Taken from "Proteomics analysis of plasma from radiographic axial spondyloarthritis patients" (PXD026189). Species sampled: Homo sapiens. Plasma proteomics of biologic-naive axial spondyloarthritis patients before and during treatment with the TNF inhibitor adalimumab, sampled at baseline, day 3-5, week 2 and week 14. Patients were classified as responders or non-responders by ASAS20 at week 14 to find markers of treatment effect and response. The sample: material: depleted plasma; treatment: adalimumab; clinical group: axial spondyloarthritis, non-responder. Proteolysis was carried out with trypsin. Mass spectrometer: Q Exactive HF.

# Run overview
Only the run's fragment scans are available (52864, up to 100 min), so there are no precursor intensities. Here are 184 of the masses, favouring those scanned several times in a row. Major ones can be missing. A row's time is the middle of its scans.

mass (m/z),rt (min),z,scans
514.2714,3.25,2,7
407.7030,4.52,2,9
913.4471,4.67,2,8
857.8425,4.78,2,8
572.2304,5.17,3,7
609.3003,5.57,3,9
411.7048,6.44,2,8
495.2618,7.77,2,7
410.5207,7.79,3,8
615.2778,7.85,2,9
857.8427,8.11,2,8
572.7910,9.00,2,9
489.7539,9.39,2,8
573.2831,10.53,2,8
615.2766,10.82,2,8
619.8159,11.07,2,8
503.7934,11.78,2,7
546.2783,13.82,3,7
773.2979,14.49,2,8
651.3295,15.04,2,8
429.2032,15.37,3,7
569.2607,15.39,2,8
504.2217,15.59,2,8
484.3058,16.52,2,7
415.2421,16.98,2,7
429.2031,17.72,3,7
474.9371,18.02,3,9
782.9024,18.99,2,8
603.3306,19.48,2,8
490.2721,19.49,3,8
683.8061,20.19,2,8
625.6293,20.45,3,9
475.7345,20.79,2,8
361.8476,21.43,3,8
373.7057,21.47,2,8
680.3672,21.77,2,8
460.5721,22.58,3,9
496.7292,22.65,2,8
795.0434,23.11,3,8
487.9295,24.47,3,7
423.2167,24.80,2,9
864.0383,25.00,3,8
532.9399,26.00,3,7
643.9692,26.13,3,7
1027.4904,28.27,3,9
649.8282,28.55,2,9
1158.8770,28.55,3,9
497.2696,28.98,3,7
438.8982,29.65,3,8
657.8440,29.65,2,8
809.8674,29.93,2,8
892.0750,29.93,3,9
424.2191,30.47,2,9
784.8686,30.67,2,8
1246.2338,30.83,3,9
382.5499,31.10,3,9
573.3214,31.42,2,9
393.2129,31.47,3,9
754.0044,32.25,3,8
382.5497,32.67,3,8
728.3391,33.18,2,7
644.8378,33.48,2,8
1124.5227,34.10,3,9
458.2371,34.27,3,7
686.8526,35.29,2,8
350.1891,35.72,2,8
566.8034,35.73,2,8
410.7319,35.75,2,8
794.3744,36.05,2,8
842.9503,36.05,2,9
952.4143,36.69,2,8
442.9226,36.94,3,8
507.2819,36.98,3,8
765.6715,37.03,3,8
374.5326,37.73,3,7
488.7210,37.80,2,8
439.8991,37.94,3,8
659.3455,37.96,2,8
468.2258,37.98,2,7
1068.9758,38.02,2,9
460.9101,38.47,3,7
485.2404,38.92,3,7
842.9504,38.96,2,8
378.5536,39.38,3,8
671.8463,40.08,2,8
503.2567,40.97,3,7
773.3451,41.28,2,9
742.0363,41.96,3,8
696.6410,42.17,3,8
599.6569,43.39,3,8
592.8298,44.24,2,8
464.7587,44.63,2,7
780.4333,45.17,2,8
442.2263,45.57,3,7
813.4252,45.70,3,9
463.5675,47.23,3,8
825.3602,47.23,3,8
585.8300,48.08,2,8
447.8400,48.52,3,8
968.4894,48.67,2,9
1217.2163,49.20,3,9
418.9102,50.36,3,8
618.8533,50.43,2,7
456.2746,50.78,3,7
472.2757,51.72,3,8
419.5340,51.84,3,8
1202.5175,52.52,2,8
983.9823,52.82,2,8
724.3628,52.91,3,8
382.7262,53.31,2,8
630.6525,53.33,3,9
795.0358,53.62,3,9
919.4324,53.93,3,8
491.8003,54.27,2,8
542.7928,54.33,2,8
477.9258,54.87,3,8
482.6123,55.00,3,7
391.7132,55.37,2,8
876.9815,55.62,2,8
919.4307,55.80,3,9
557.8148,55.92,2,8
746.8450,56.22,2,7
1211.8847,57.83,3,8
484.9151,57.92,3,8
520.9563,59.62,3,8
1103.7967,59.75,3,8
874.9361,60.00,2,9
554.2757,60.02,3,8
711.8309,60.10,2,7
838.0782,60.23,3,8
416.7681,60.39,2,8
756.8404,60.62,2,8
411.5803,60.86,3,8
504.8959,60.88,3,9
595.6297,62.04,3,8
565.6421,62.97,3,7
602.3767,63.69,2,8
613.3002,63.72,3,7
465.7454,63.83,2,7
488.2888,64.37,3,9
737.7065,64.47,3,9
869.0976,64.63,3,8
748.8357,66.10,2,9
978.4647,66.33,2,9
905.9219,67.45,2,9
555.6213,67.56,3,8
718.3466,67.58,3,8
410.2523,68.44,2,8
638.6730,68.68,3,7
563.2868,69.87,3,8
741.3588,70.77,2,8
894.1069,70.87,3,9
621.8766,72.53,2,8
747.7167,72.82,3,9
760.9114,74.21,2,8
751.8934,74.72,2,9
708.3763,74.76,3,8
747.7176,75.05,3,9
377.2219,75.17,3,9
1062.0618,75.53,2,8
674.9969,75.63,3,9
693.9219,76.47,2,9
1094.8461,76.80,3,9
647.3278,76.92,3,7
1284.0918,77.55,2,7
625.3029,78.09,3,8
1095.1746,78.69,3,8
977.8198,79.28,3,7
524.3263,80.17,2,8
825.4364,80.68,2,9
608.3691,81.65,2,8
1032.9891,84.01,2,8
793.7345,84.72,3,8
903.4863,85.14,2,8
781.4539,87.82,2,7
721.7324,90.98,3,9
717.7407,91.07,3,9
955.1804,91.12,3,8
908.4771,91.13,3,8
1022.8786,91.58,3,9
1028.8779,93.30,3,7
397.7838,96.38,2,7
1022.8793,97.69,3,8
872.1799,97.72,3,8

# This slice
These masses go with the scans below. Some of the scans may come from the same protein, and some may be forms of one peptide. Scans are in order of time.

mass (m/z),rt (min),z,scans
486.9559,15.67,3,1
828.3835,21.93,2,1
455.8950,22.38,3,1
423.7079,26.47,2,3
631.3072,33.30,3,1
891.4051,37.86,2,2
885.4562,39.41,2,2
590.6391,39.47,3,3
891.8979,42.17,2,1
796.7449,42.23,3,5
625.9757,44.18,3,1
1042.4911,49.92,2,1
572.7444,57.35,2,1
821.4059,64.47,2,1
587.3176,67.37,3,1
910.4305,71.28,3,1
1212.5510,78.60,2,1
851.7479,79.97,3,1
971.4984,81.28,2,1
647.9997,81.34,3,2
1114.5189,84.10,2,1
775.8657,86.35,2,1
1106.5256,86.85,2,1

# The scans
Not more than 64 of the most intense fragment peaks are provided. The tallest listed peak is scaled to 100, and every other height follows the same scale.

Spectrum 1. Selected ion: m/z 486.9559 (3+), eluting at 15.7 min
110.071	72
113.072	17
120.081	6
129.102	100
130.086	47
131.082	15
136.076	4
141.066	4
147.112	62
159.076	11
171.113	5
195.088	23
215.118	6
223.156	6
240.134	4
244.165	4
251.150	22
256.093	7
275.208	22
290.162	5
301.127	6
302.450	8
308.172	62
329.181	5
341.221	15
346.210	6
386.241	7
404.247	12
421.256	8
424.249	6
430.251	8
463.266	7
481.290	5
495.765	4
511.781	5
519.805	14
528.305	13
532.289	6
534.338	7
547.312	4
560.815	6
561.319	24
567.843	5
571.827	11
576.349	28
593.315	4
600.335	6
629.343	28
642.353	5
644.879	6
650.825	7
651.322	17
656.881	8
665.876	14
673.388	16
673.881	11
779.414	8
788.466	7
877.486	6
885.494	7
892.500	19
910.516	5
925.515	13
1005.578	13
Interpretation: LGHLLHIRDEKK
Estimated confidence: 0.99
Protein: Phosphatidylinositol-glycan-specific phospholipase D (GPLD1, P80108)
Interpreted peaks: 129.102 y1-H2O, 110.071 imm H, 308.172 b3, 147.112 y1, 130.086 y1-NH3, 576.349 y9^2+, 195.088 internal GH, 251.150 internal HL, 275.208 y2, 673.388 y11^2+, 519.805 y8^2+, 528.305 b9^2+, 925.515 y7, 404.247 y3, 656.881 b11^2+, 421.256 b4, 430.251 y10^3+, 534.338 b5, 386.241 y3-H2O, 463.266 y7^2+, 788.466 y6, 223.156 internal HL-CO, 644.879 y10^2+, 290.162 b3-H2O, 171.113 b2, 567.843 y9-NH3^2+
Probable second peptide in the scan: GTDYHKQPWQAK, 3+, precursor 486.91. Ions: 159.076 b2, 346.210 y3, 532.289 y4, 629.343 y5, 885.494 y7

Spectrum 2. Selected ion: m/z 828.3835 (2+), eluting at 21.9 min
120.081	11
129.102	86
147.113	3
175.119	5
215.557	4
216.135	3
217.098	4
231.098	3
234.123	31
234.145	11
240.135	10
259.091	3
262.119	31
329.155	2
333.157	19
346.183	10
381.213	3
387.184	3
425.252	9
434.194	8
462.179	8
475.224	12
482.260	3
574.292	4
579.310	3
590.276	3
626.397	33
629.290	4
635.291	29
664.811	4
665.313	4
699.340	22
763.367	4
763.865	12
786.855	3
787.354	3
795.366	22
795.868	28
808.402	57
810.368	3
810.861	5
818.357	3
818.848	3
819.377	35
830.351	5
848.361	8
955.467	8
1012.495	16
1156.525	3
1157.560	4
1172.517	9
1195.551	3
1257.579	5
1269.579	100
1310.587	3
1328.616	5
Interpretation: EEKPC(cam)GFPHVENGR
Estimated confidence: 0.99
Protein: Coagulation factor XIII B chain (F13B, P05160)
Interpreted peaks: 1269.579 y11, 808.402 y7, 819.377 prec-H2O^2+, 635.291 y11^2+, 699.340 y12^2+, 1012.495 y9, 763.865 y13^2+, 475.224 y4, 120.081 imm F, 346.183 y3, 1172.517 y10, 848.361 b7, 462.179 internal PC(cam)GF, 955.467 y8, 175.119 y1, 830.351 b7-H2O, 574.292 y5, 1310.587 b11, 259.091 b2, 387.184 b3, 231.098 a2, 329.155 y3-NH3

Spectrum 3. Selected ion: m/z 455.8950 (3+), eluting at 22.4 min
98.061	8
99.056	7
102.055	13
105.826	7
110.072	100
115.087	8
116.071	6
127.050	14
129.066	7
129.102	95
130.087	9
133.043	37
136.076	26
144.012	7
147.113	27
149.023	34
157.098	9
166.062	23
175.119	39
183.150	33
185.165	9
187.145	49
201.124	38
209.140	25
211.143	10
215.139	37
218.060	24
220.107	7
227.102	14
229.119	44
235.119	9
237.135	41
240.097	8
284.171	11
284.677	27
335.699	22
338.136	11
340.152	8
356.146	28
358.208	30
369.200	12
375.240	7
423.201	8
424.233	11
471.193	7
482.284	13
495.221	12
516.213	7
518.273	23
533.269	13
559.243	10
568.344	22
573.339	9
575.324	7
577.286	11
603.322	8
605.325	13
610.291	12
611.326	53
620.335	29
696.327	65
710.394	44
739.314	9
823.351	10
Interpretation: C(cam)GLSTHVEIGHR
Estimated confidence: 0.99
Protein: Phosphatidylinositol-glycan-specific phospholipase D (GPLD1, P80108)
Interpreted peaks: 110.072 imm H, 611.326 y5, 710.394 y6, 175.119 y1, 133.043 a1, 218.060 b2, 518.273 y9^2+, 102.055 imm E, 482.284 y4, 369.200 y3, 424.233 y7^2+, 603.322 y11^2+

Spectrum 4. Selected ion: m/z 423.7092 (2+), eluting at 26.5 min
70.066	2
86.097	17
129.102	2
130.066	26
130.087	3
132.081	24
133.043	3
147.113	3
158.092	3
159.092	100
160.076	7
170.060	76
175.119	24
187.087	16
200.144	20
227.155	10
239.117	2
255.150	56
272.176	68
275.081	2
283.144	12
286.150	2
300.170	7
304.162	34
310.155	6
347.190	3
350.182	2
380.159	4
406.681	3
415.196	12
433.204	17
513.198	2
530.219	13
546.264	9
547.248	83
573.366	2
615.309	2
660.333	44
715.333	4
Interpretation: unassigned

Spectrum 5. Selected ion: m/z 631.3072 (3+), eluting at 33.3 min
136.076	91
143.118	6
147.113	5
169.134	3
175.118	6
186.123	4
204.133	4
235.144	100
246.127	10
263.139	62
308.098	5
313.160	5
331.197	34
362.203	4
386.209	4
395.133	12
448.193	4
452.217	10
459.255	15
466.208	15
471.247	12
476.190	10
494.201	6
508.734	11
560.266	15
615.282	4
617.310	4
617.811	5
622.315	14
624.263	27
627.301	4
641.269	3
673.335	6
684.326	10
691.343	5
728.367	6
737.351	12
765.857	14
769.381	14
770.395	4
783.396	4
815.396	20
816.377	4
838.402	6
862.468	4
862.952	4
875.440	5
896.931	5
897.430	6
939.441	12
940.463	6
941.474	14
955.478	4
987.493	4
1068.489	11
Interpretation: VYVYNGKETTLGDM(ox)TGK
Estimated confidence: 0.99
Protein: Phosphatidylinositol-glycan-specific phospholipase D (GPLD1, P80108)
Interpreted peaks: 235.144 a2, 136.076 imm Y, 263.139 b2, 624.263 y6, 815.396 y15^2+, 560.266 y6-CH4SO, 765.857 y14^2+, 737.351 y7, 939.441 y9, 1068.489 y10, 452.217 y4, 684.326 y13^2+, 897.430 y16^2+ isotope, 838.402 y8, 147.113 y1, 896.931 y16^2+, 875.440 y9-CH4SO, 204.133 y2, 783.396 y15-CH4SO^2+, 627.301 y12^2+, 362.203 b3, 186.123 y2-H2O

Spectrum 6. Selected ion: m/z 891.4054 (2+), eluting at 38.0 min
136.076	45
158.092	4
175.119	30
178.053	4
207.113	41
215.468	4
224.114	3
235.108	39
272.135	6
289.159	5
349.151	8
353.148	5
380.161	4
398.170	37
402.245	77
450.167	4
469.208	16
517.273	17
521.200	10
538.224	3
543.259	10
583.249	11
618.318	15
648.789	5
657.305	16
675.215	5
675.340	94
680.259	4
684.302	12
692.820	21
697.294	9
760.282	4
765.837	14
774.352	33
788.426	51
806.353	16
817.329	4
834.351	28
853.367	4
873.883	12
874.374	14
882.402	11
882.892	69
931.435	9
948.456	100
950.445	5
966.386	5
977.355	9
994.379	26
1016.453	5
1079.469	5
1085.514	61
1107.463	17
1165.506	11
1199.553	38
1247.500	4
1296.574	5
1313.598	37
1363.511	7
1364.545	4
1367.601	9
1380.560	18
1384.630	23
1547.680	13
Interpretation: SFYANNHC(cam)IGTDLNR
Estimated confidence: 0.99
Protein: Carboxypeptidase B2 (CPB2, Q96IY4)
Interpreted peaks: 948.456 y8, 675.340 y6, 402.245 y3, 882.892 prec-NH3^2+, 1085.514 y9, 788.426 y7, 136.076 imm Y, 207.113 a2, 235.108 b2, 1199.553 y10, 398.170 b3, 1313.598 y11, 774.352 y13^2+, 175.119 y1, 834.351 b7, 994.379 b8, 1384.630 y12, 692.820 y12^2+, 1380.560 b12, 1107.463 b9, 517.273 y4, 806.353 a7, 469.208 b4, 657.305 y11^2+, 618.318 y5, 765.837 y13-NH3^2+, 1547.680 y13, 684.302 y12-NH3^2+, 583.249 b5, 882.402 prec-H2O^2+, 543.259 y9^2+, 977.355 b8-NH3, 697.294 b6, 931.435 y8-NH3, 1367.601 y12-NH3, 349.151 internal YAN, 272.135 y2-NH3, 1079.469 a9, 1296.574 y11-NH3, 289.159 y2, 966.386 a8, 648.789 y11-NH3^2+, 158.092 y1-NH3, 680.259 b6-NH3, 817.329 b7-NH3, 380.161 b3-H2O

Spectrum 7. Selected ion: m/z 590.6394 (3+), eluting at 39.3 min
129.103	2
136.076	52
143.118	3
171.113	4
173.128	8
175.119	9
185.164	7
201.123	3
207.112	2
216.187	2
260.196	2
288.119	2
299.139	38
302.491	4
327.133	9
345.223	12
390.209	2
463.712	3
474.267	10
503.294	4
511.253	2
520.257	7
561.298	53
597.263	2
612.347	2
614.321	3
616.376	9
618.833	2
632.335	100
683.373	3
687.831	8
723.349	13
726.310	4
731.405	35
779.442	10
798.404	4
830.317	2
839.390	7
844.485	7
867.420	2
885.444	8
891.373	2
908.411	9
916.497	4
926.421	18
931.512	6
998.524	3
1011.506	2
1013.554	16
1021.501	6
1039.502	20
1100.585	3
Interpretation: SKDHEELSLVASEAVR
Estimated confidence: 0.99
Protein: Carboxypeptidase B2 (CPB2, Q96IY4)
Interpreted peaks: 632.335 y6, 561.298 y5, 299.139 b5^2+, 731.405 y7, 1039.502 b9, 926.421 b8, 345.223 y3, 474.267 y4, 908.411 b8-H2O, 175.119 y1, 173.128 internal LS-CO, 844.485 y8, 839.390 b7, 520.257 b9^2+, 931.512 y9, 1021.501 b9-H2O, 798.404 b15^2+, 171.113 internal VA, 726.310 b6, 614.321 y6-H2O, 463.712 b8^2+, 201.123 internal LS, 143.118 internal VA-CO, 288.119 internal ASE, 511.253 b9-H2O^2+, 597.263 b5, 1011.506 a9
Probable second peptide in the scan: YYAGGC(cam)SPHYILNTR, 3+, precursor 591.28. Ions: 327.133 b2, 390.209 y3, 503.294 y4, 616.376 y5, 779.442 y6, 916.497 y7, 1013.554 y8, 1100.585 y9

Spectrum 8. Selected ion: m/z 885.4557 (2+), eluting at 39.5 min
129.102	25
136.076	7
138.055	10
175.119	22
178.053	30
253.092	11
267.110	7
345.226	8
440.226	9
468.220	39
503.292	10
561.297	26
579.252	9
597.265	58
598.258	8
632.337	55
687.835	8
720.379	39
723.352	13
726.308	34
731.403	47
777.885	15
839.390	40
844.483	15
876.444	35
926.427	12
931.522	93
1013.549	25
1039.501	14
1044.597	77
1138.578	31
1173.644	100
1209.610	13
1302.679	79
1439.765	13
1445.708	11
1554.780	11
The same neutral mass as scan 7, at another charge and at about the same time. Shared peaks include scan 7's b9, y1, y3, y5, y6, y7, y8 and y9.
Interpretation: SKDHEELSLVASEAVR
Estimated confidence: 0.99
Protein: Carboxypeptidase B2 (CPB2, Q96IY4)
Interpreted peaks: 1173.644 y11, 931.522 y9, 1302.679 y12, 1044.597 y10, 597.265 b5, 632.337 y6, 731.403 y7, 839.390 b7, 468.220 b4, 720.379 y13^2+, 876.444 prec-H2O^2+, 726.308 b6, 1138.578 b10, 561.297 y5, 175.119 y1, 777.885 y14^2+, 844.483 y8, 1039.501 b9, 1209.610 b11, 1439.765 y13, 926.427 b8, 1554.780 y14, 253.092 internal DH, 579.252 b5-H2O, 440.226 a4, 345.226 y3, 267.110 internal HE

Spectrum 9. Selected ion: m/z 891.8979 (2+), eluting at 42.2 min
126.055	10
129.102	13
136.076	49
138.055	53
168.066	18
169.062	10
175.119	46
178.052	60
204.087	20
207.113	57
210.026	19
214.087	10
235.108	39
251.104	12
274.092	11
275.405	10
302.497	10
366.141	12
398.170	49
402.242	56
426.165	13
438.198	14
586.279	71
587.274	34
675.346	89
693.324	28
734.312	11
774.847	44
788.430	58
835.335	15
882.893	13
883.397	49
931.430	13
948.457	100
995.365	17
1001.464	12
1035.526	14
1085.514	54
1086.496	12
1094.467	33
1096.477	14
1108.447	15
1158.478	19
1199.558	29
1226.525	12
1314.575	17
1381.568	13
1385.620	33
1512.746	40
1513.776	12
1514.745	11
Against scan 6, the neutral mass is about 0.99 Da heavier. Shared peaks include scan 6's b3, y1, y3, y6, y7, y8, y9 and y10. Moved by the same mass: scan 6's b7 to 835.335, b8 to 995.365, b9 to 1108.447, b12 to 1381.568, y11 to 1314.575.
Interpretation: SFYAN(deam)NHC(cam)IGTDLNR
Estimated confidence: 0.95
Protein: Carboxypeptidase B2 (CPB2, Q96IY4)
Interpreted peaks: 948.457 y8, 675.346 y6, 788.430 y7, 207.113 a2, 402.242 y3, 1085.514 y9, 398.170 b3, 136.076 imm Y, 883.397 prec-NH3^2+, 175.119 y1, 774.847 y13^2+, 235.108 b2, 1385.620 y12, 1199.558 y10, 693.324 y12^2+, 995.365 b8, 1314.575 y11, 835.335 b7, 1108.447 b9, 1381.568 b12, 882.893 prec-H2O^2+, 931.430 y8-NH3

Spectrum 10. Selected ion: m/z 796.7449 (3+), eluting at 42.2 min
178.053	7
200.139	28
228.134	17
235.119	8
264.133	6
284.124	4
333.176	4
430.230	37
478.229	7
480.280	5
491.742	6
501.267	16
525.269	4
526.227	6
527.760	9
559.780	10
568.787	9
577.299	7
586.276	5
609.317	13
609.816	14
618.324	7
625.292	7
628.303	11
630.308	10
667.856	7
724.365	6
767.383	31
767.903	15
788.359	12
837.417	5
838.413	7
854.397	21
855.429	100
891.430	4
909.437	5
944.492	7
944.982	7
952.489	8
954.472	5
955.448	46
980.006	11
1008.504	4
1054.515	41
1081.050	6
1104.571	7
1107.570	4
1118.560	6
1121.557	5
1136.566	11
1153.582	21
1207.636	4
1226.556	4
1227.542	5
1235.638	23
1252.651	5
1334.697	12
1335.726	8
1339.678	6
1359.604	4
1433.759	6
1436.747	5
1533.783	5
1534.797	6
Interpretation: NILDRQDPPSVVVTSHQAPGEK picked at isotope +1
Estimated confidence: 0.90
Protein: Zinc-alpha-2-glycoprotein (AZGP1, P25311)
Interpreted peaks: 855.429 b7, 430.230 y4, 200.139 a2, 1235.638 b11, 228.134 b2, 501.267 y5, 767.903 b14^2+, 609.816 b11-NH3^2+, 609.317 b11-H2O^2+, 1334.697 b12, 1136.566 b10, 559.780 b10-H2O^2+, 568.787 b10^2+, 952.489 b8, 838.413 b7-NH3, 618.324 b11^2+, 667.856 b12^2+, 1534.797 b14, 1118.560 b10-H2O, 1433.759 b13, 954.472 y9, 837.417 b7-H2O, 480.280 internal PPSVV, 525.269 b9^2+, 284.124 internal PGE, 333.176 y3, 1207.636 a11

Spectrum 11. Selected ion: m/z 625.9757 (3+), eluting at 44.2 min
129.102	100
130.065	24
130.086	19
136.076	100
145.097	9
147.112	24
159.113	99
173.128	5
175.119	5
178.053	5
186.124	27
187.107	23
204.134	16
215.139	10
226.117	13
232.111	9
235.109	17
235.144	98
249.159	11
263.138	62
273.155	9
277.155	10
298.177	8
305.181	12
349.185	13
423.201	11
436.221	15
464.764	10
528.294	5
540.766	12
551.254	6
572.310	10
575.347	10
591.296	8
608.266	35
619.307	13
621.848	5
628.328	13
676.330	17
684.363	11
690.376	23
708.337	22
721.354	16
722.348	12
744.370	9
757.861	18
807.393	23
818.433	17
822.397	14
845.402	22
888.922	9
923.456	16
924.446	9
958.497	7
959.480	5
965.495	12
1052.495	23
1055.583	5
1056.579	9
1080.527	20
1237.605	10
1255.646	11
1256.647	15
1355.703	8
Against scan 5, the neutral mass is about 15.99 Da lighter. The peaks in common include that scan's b2, y1 and y2. Shifted by that mass: that scan's y4 to 436.221, y6 to 608.266, y7 to 721.354, y8 to 822.397, y9 to 923.456.
Interpretation: VYVYNGKETTLGDMTGK
Estimated confidence: 0.99
Protein: Phosphatidylinositol-glycan-specific phospholipase D (GPLD1, P80108)
Interpreted peaks: 129.102 y1-H2O, 136.076 imm Y, 235.144 a2, 263.138 b2, 608.266 y6, 186.124 y2-H2O, 147.112 y1, 187.107 y2-NH3, 807.393 y15^2+, 1052.495 y10, 130.086 y1-NH3, 757.861 y14^2+, 676.330 y13^2+, 923.456 y9, 204.134 y2, 721.354 y7, 436.221 y4, 822.397 y8, 619.307 y12^2+, 305.181 y3, 215.139 internal TL, 1237.605 y12, 888.922 y16^2+, 551.254 y5

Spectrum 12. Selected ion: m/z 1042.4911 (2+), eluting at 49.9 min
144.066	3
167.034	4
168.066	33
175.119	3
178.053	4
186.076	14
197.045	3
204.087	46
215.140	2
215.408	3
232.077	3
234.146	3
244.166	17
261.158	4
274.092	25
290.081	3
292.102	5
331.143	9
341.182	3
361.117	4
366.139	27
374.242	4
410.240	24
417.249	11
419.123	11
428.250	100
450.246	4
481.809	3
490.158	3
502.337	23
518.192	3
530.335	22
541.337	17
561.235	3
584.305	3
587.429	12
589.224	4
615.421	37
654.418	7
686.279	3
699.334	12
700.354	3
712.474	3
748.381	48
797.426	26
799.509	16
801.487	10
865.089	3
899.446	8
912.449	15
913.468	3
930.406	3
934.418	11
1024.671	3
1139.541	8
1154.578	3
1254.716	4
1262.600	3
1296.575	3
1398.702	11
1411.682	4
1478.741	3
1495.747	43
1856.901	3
Interpretation: VAC(cam)EEPPFIEN(deam)GAANLHSK
Estimated confidence: 0.90
Protein: Coagulation factor XIII B chain (F13B, P05160)
Interpreted peaks: 748.381 y14^2+, 1495.747 y14, 797.426 y8, 912.449 y9, 699.334 internal PPFIEN(deam), 419.123 internal C(cam)EE, 1398.702 y13, 331.143 b3, 589.224 b5, 361.117 internal AC(cam)E, 561.235 a5, 490.158 internal AC(cam)EE, 1154.578 y11, 1478.741 y14-NH3, 930.406 b8, 584.305 internal PPFIE, 234.146 y2, 686.279 b6

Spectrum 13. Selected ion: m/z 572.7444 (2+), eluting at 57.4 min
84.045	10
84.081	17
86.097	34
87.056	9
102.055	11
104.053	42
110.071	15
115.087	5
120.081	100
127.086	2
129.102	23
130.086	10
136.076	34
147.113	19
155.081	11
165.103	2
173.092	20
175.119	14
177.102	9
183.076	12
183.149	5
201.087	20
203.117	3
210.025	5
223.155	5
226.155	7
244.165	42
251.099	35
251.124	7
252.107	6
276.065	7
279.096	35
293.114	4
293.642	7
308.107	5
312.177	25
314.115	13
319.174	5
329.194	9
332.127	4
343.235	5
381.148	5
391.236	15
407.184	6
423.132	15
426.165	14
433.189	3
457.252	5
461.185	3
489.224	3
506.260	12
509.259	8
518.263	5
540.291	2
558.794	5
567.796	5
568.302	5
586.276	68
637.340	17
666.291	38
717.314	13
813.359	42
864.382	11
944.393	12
Interpretation: EAMFC(cam)DFPK
Estimated confidence: 0.99
Protein: Complement factor H-related protein 2 (CFHR2, P36980)
Interpreted peaks: 120.081 imm F, 104.053 imm M, 813.359 y6, 244.165 y2, 666.291 y5, 129.102 y1-H2O, 173.092 a2, 201.087 b2, 147.113 y1, 84.081 imm K-NH3, 391.236 y3, 423.132 internal FC(cam)D, 314.115 b3-H2O, 183.076 b2-H2O, 506.260 y4, 944.393 y7, 102.055 a1, 130.086 y1-NH3, 84.045 imm E-H2O, 276.065 internal C(cam)D, 226.155 y2-H2O, 407.184 y6^2+, 308.107 internal FC(cam), 332.127 b3, 461.185 b4-H2O

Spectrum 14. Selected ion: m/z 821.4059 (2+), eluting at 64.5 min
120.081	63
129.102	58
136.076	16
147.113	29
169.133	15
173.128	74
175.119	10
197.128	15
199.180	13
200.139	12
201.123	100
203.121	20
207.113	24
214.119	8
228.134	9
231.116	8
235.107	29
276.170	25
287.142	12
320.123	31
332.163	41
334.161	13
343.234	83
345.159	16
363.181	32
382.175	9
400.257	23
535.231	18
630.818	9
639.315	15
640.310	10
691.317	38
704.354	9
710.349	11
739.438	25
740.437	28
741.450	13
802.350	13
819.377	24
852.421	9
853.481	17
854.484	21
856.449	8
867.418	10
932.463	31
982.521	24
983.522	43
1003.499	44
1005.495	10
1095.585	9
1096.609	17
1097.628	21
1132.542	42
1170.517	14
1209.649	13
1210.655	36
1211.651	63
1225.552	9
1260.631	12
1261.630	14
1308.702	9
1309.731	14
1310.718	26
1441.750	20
Interpretation: SFFKEALQGVGDMGR
Estimated confidence: 0.99
Protein: Serum amyloid A-4 protein (SAA4, P35542)
Interpreted peaks: 120.081 imm F, 1003.499 y10, 1132.542 y11, 691.317 y7, 363.181 y3, 932.463 y9, 235.107 b2, 207.113 a2, 819.377 y8, 535.231 y5, 639.315 b5, 1261.630 b12-H2O, 802.350 y8-NH3, 1260.631 y12, 710.349 b6, 175.119 y1, 640.310 b12^2+, 630.818 y12^2+, 704.354 y13^2+, 382.175 b3, 214.119 internal GVG

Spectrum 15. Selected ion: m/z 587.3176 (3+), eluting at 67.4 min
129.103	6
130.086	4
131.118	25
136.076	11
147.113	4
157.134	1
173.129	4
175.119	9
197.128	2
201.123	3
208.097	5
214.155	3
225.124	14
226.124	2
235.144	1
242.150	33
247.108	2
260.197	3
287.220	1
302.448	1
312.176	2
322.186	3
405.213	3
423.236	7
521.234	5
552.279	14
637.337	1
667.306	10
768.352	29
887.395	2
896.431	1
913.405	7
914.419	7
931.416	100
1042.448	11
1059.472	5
Interpretation: not identified

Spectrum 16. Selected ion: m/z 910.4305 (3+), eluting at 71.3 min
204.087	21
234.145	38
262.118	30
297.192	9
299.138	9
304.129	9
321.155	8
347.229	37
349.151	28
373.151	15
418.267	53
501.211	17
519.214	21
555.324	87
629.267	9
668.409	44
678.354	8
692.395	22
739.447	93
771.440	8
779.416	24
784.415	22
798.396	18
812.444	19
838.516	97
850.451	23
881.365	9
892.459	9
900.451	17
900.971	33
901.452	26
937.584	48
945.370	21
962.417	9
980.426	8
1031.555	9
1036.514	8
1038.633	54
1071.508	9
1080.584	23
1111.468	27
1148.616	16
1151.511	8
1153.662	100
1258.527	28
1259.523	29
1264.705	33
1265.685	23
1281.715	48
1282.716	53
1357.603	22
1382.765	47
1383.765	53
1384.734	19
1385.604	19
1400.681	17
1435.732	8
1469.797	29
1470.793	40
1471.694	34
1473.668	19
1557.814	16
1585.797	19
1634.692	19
Interpretation: QGINEDQEESQKPRLGEGC(cam)EPISK picked at isotope +1
Estimated confidence: 0.20
Also possible: QGIN(deam)EDQEESQKPRLGEGC(cam)EPISK (prob. 0.10)
Either deamidation, or the instrument picked a heavier isotope.
Protein: tRNA methyltransferase 10 homolog A (TRMT10A, Q8TBZ6), if the peptide is right
Interpreted peaks for the first candidate: 555.324 y5-H2O, 1470.793 y13, 234.145 y2, 347.229 y3, 1259.523 b11 isotope, 1258.527 b11, 1071.508 y10-H2O, 1036.514 y18^2+

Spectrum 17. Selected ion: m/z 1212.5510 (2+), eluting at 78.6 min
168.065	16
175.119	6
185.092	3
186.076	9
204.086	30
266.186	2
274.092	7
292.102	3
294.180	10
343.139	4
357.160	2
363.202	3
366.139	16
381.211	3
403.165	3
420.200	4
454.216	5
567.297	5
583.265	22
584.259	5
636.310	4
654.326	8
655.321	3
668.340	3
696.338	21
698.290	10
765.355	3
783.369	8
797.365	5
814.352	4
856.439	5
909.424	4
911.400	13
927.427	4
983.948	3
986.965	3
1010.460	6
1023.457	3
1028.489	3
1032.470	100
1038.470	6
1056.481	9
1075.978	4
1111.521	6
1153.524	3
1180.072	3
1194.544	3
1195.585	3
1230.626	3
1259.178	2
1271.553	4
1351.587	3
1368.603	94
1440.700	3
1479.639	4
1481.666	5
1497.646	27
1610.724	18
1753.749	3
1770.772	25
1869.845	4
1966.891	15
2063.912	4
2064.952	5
Interpretation: WSSPPVC(cam)LEPC(cam)TVNVDYMNR
Estimated confidence: 0.90
Protein: Coagulation factor XIII B chain (F13B, P05160)
Interpreted peaks: 1032.470 y17^2+, 1368.603 y11, 1497.646 y12, 1770.772 y14, 583.265 y4, 696.338 internal PPVC(cam)LE, 1610.724 y13, 1966.891 y16, 911.400 y7, 698.290 y5, 294.180 internal PPV, 1056.481 b9, 654.326 b6, 1010.460 y8, 175.119 y1, 1111.521 y9, 1038.470 b9-H2O, 567.297 internal PPVC(cam)L, 797.365 y6, 1869.845 y15, 636.310 b6-H2O, 1075.978 y18^2+, 420.200 y3, 1479.639 y12-H2O, 814.352 b7, 343.139 b3-H2O, 909.424 b8-H2O, 927.427 b8, 2063.912 y17, 1271.553 y10, 1351.587 y11-NH3, 1023.457 y17-H2O^2+, 381.211 internal SPPV, 185.092 internal SP, 1753.749 y14-NH3, 1153.524 b10, 983.948 y16^2+, 403.165 internal C(cam)LE, 1028.489 a9, 357.160 internal PVC(cam)

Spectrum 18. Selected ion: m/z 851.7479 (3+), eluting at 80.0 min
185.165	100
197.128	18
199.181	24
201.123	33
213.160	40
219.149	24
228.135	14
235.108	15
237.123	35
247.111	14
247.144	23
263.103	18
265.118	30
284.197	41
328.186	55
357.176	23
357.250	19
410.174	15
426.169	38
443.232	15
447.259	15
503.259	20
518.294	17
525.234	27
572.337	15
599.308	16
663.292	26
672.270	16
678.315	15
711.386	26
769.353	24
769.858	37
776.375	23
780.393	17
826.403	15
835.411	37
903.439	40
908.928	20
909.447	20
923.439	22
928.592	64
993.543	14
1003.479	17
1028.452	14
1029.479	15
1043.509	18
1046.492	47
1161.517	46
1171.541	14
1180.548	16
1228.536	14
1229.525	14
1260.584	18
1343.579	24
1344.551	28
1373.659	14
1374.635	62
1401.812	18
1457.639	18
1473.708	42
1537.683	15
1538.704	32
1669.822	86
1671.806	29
Interpretation: LVDFYVM(ox)PVVNVDGYDYSWKK
Estimated confidence: 0.99
Protein: Carboxypeptidase B2 (CPB2, Q96IY4)
Interpreted peaks: 185.165 a2, 1669.822 y14, 1374.635 y11, 328.186 b3, 1046.492 y8, 1161.517 y9, 1473.708 y12, 213.160 b2, 426.169 internal DFY, 835.411 y14^2+, 525.234 internal VDFY, 711.386 y5, 908.928 y15^2+, 1260.584 y10, 826.403 y6, 443.232 internal VM(ox)PV, 1029.479 y8-NH3, 410.174 internal YVM(ox)

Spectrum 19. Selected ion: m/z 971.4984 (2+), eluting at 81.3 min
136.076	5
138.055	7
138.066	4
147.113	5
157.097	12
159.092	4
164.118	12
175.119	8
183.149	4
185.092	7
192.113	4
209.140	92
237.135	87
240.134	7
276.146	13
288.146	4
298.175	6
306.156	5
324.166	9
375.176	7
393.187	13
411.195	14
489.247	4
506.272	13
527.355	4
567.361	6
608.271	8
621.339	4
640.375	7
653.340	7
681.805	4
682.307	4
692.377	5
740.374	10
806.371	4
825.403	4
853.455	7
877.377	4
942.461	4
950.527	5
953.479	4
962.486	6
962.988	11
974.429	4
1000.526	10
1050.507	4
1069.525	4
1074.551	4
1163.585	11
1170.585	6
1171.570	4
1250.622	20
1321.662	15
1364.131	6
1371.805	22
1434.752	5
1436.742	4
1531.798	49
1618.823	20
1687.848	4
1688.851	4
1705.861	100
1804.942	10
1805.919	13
Interpretation: HVSSPLASYFLSFPYAR
Estimated confidence: 0.99
Protein: Phosphatidylinositol-glycan-specific phospholipase D (GPLD1, P80108)
Interpreted peaks: 1705.861 y15, 209.140 a2, 237.135 b2, 1531.798 y13, 1618.823 y14, 1250.622 y10, 1321.662 y11, 411.195 b4, 393.187 b4-H2O, 506.272 y4, 157.097 internal SP-CO, 1163.585 y9, 962.988 prec-NH3^2+, 740.374 y6, 1804.942 y16, 1000.526 y8, 324.166 b3, 175.119 y1, 185.092 internal SP, 853.455 y7, 653.340 y5, 962.486 prec-H2O^2+, 298.175 internal SPL, 692.377 b7, 136.076 imm Y, 1434.752 y12, 306.156 b3-H2O, 1688.851 y15-NH3, 489.247 y4-NH3, 621.339 b6, 942.461 b9, 1436.742 b13, 1687.848 y15-H2O

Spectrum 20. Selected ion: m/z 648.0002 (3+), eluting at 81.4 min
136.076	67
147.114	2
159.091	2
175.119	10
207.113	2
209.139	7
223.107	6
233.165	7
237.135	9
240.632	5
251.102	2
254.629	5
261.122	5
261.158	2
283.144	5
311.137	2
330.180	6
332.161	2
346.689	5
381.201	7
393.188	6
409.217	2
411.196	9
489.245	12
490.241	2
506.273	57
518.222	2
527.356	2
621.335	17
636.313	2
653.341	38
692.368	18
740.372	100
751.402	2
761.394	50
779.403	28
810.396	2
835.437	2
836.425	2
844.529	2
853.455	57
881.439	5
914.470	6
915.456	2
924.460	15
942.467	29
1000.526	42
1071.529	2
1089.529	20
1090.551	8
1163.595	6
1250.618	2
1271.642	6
The same neutral mass as scan 19, at another charge and at about the same time. Recurring here: scan 19's y1, y4, y5, y6, y7, y8, y9 and y10.
Interpretation: HVSSPLASYFLSFPYAR
Estimated confidence: 0.99
Protein: Phosphatidylinositol-glycan-specific phospholipase D (GPLD1, P80108)
Interpreted peaks: 740.372 y6, 136.076 imm Y, 506.273 y4, 853.455 y7, 761.394 b8-H2O, 1000.526 y8, 653.341 y5, 942.467 b9, 779.403 b8, 1089.529 b10, 692.368 b7, 621.335 b6, 924.460 b9-H2O, 489.245 y4-NH3, 175.119 y1, 411.196 b4, 237.135 b2, 381.201 b8-H2O^2+, 233.165 internal FL-CO, 209.139 a2, 393.188 b4-H2O, 1163.595 y9, 223.107 internal SY-CO, 914.470 a9, 1271.642 b12-H2O, 254.629 b5^2+, 283.144 internal YF-CO, 261.122 internal PY, 346.689 b7^2+, 261.158 internal FL, 1250.618 y10, 332.161 internal SFP, 251.102 internal SY, 636.313 y5-NH3, 490.241 b5-H2O, 836.425 y7-NH3, 1071.529 b10-H2O, 409.217 y3, 835.437 y7-H2O, 311.137 internal YF

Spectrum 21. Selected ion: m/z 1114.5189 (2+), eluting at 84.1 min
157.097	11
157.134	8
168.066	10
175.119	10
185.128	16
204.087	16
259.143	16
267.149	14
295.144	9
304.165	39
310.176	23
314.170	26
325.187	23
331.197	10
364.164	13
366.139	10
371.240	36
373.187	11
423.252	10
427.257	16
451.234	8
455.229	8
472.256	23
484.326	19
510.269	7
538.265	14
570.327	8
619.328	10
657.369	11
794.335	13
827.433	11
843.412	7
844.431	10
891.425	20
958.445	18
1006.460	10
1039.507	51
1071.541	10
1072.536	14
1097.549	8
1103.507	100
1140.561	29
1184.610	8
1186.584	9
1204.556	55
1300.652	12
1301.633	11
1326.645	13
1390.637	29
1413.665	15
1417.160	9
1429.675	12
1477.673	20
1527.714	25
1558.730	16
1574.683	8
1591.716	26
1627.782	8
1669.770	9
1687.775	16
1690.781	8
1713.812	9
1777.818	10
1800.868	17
Interpretation: GVFFSVNSWTPDSM(ox)SFIYK
Estimated confidence: 0.99
Protein: Phosphatidylinositol-glycan-specific phospholipase D (GPLD1, P80108)
Interpreted peaks: 1103.507 y9, 1204.556 y10, 1039.507 y9-CH4SO, 304.165 b3, 1390.637 y11, 1140.561 y10-CH4SO, 1591.716 y13, 1527.714 y13-CH4SO, 310.176 y2, 891.425 y7, 1477.673 y12, 1413.665 y12-CH4SO, 538.265 b5, 1326.645 y11-CH4SO, 827.433 y7-CH4SO, 657.369 y5, 157.097 b2, 1006.460 y8, 1777.818 y15, 619.328 b6-H2O, 1713.812 y15-CH4SO, 1690.781 y14, 570.327 y4, 451.234 b4, 1574.683 y13-NH3, 510.269 a5

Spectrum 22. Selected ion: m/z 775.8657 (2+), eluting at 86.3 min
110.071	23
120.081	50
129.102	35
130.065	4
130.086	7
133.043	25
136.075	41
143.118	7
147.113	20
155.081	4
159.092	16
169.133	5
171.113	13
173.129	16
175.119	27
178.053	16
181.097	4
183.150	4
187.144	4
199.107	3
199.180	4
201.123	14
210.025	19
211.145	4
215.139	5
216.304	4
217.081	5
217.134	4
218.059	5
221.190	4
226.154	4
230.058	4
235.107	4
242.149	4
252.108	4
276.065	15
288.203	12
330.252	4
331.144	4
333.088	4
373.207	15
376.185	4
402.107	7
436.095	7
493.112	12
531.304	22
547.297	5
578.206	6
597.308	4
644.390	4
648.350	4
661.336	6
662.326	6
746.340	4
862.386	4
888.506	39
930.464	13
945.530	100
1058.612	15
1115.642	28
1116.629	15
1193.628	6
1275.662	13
Interpretation: C(cam)DC(cam)GLGPFLGWLR
Estimated confidence: 0.99
Protein: Platelet glycoprotein V (GP5, P40197)
Interpreted peaks: 945.530 y8, 120.081 imm F, 888.506 y7, 1115.642 y10, 175.119 y1, 133.043 a1, 531.304 y4, 159.092 imm W, 276.065 b2, 1058.612 y9, 1275.662 y11, 171.113 internal GL, 288.203 y2, 493.112 b4, 436.095 b3, 143.118 internal GL-CO, 218.059 internal C(cam)G, 333.088 internal DC(cam)G, 331.144 internal C(cam)GL, 644.390 y5, 155.081 internal GP

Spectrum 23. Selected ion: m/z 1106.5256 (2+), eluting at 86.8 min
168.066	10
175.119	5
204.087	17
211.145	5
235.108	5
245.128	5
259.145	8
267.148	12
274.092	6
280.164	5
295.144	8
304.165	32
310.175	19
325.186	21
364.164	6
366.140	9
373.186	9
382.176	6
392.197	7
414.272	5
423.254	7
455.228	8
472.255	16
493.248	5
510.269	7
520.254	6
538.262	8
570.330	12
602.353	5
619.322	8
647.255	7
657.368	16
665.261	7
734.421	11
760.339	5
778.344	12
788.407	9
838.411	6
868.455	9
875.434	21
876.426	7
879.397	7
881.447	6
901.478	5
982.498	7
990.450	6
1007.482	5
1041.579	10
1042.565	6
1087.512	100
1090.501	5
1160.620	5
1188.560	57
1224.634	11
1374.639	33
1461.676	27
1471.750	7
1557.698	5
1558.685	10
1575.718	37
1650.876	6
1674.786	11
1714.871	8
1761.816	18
Compared with scan 21, this peptide measures about 15.99 Da lighter. The peaks in common include scan 21's b3, b5, y2 and y4. Moved by the same mass: that scan's y7 to 875.434, y9 to 1087.512, y10 to 1188.560, y11 to 1374.639, y12 to 1461.676.
Interpretation: GVFFSVNSWTPDSMSFIYK
Estimated confidence: 0.99
Protein: Phosphatidylinositol-glycan-specific phospholipase D (GPLD1, P80108)
Interpreted peaks: 1087.512 y9, 1188.560 y10, 1575.718 y13, 1374.639 y11, 304.165 b3, 1461.676 y12, 875.434 y7, 310.175 y2, 1761.816 y15, 570.330 y4, 267.148 internal FF-CO, 1674.786 y14, 1558.685 y13-NH3, 788.407 y6, 538.262 b5, 295.144 internal FF, 619.322 b6-H2O, 510.269 a5, 665.261 internal PDSMSF, 382.176 internal FFS, 364.164 internal FFS-H2O, 838.411 b8, 520.254 b5-H2O, 1557.698 y13-H2O, 235.108 internal FS

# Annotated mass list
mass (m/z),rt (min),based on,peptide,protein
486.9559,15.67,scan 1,LGHLLHIRDEKK,GPLD1
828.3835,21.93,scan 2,EEKPC(cam)GFPHVENGR,F13B
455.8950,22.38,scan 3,C(cam)GLSTHVEIGHR,GPLD1
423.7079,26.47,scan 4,no label,-
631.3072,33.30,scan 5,VYVYNGKETTLGDM(ox)TGK,GPLD1
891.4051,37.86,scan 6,SFYANNHC(cam)IGTDLNR,CPB2
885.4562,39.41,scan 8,SKDHEELSLVASEAVR,CPB2
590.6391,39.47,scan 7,SKDHEELSLVASEAVR,CPB2
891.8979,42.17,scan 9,SFYAN(deam)NHC(cam)IGTDLNR,CPB2
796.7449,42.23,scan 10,NILDRQDPPSVVVTSHQAPGEK picked at isotope +1,AZGP1
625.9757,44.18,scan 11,VYVYNGKETTLGDMTGK,GPLD1
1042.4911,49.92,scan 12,VAC(cam)EEPPFIEN(deam)GAANLHSK,F13B
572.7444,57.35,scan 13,EAMFC(cam)DFPK,CFHR2
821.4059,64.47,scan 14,SFFKEALQGVGDMGR,SAA4
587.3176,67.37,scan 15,no label,-
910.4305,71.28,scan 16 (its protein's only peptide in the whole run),QGINEDQEESQKPRLGEGC(cam)EPISK picked at isotope +1 (only a guess),"TRMT10A, if the peptide is right (rests on one peptide)"
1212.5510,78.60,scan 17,WSSPPVC(cam)LEPC(cam)TVNVDYMNR,F13B
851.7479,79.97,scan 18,LVDFYVM(ox)PVVNVDGYDYSWKK,CPB2
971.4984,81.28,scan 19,HVSSPLASYFLSFPYAR,GPLD1
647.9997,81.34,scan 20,HVSSPLASYFLSFPYAR,GPLD1
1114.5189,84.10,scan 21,GVFFSVNSWTPDSM(ox)SFIYK,GPLD1
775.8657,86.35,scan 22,C(cam)DC(cam)GLGPFLGWLR,GP5
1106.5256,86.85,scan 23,GVFFSVNSWTPDSMSFIYK,GPLD1

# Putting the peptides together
- Scans 1, 3, 5, 11, 19, 20, 21 and 23: 5 peptides of Phosphatidylinositol-glycan-specific phospholipase D (GPLD1, P80108). These scans cover residues 24-35, 326-344, 364-380, 608-619 and 758-774 of its 840 residues.
- Scans 2, 12 and 17: 3 peptides of Coagulation factor XIII B chain (F13B, P05160). These scans cover residues 21-34, 334-352 and 444-463 of its 661 residues.
- Scans 6, 7, 8, 9 and 18: 3 peptides of Carboxypeptidase B2 (CPB2, Q96IY4). These scans cover residues 214-234, 243-257 and 327-342 of its 423 residues.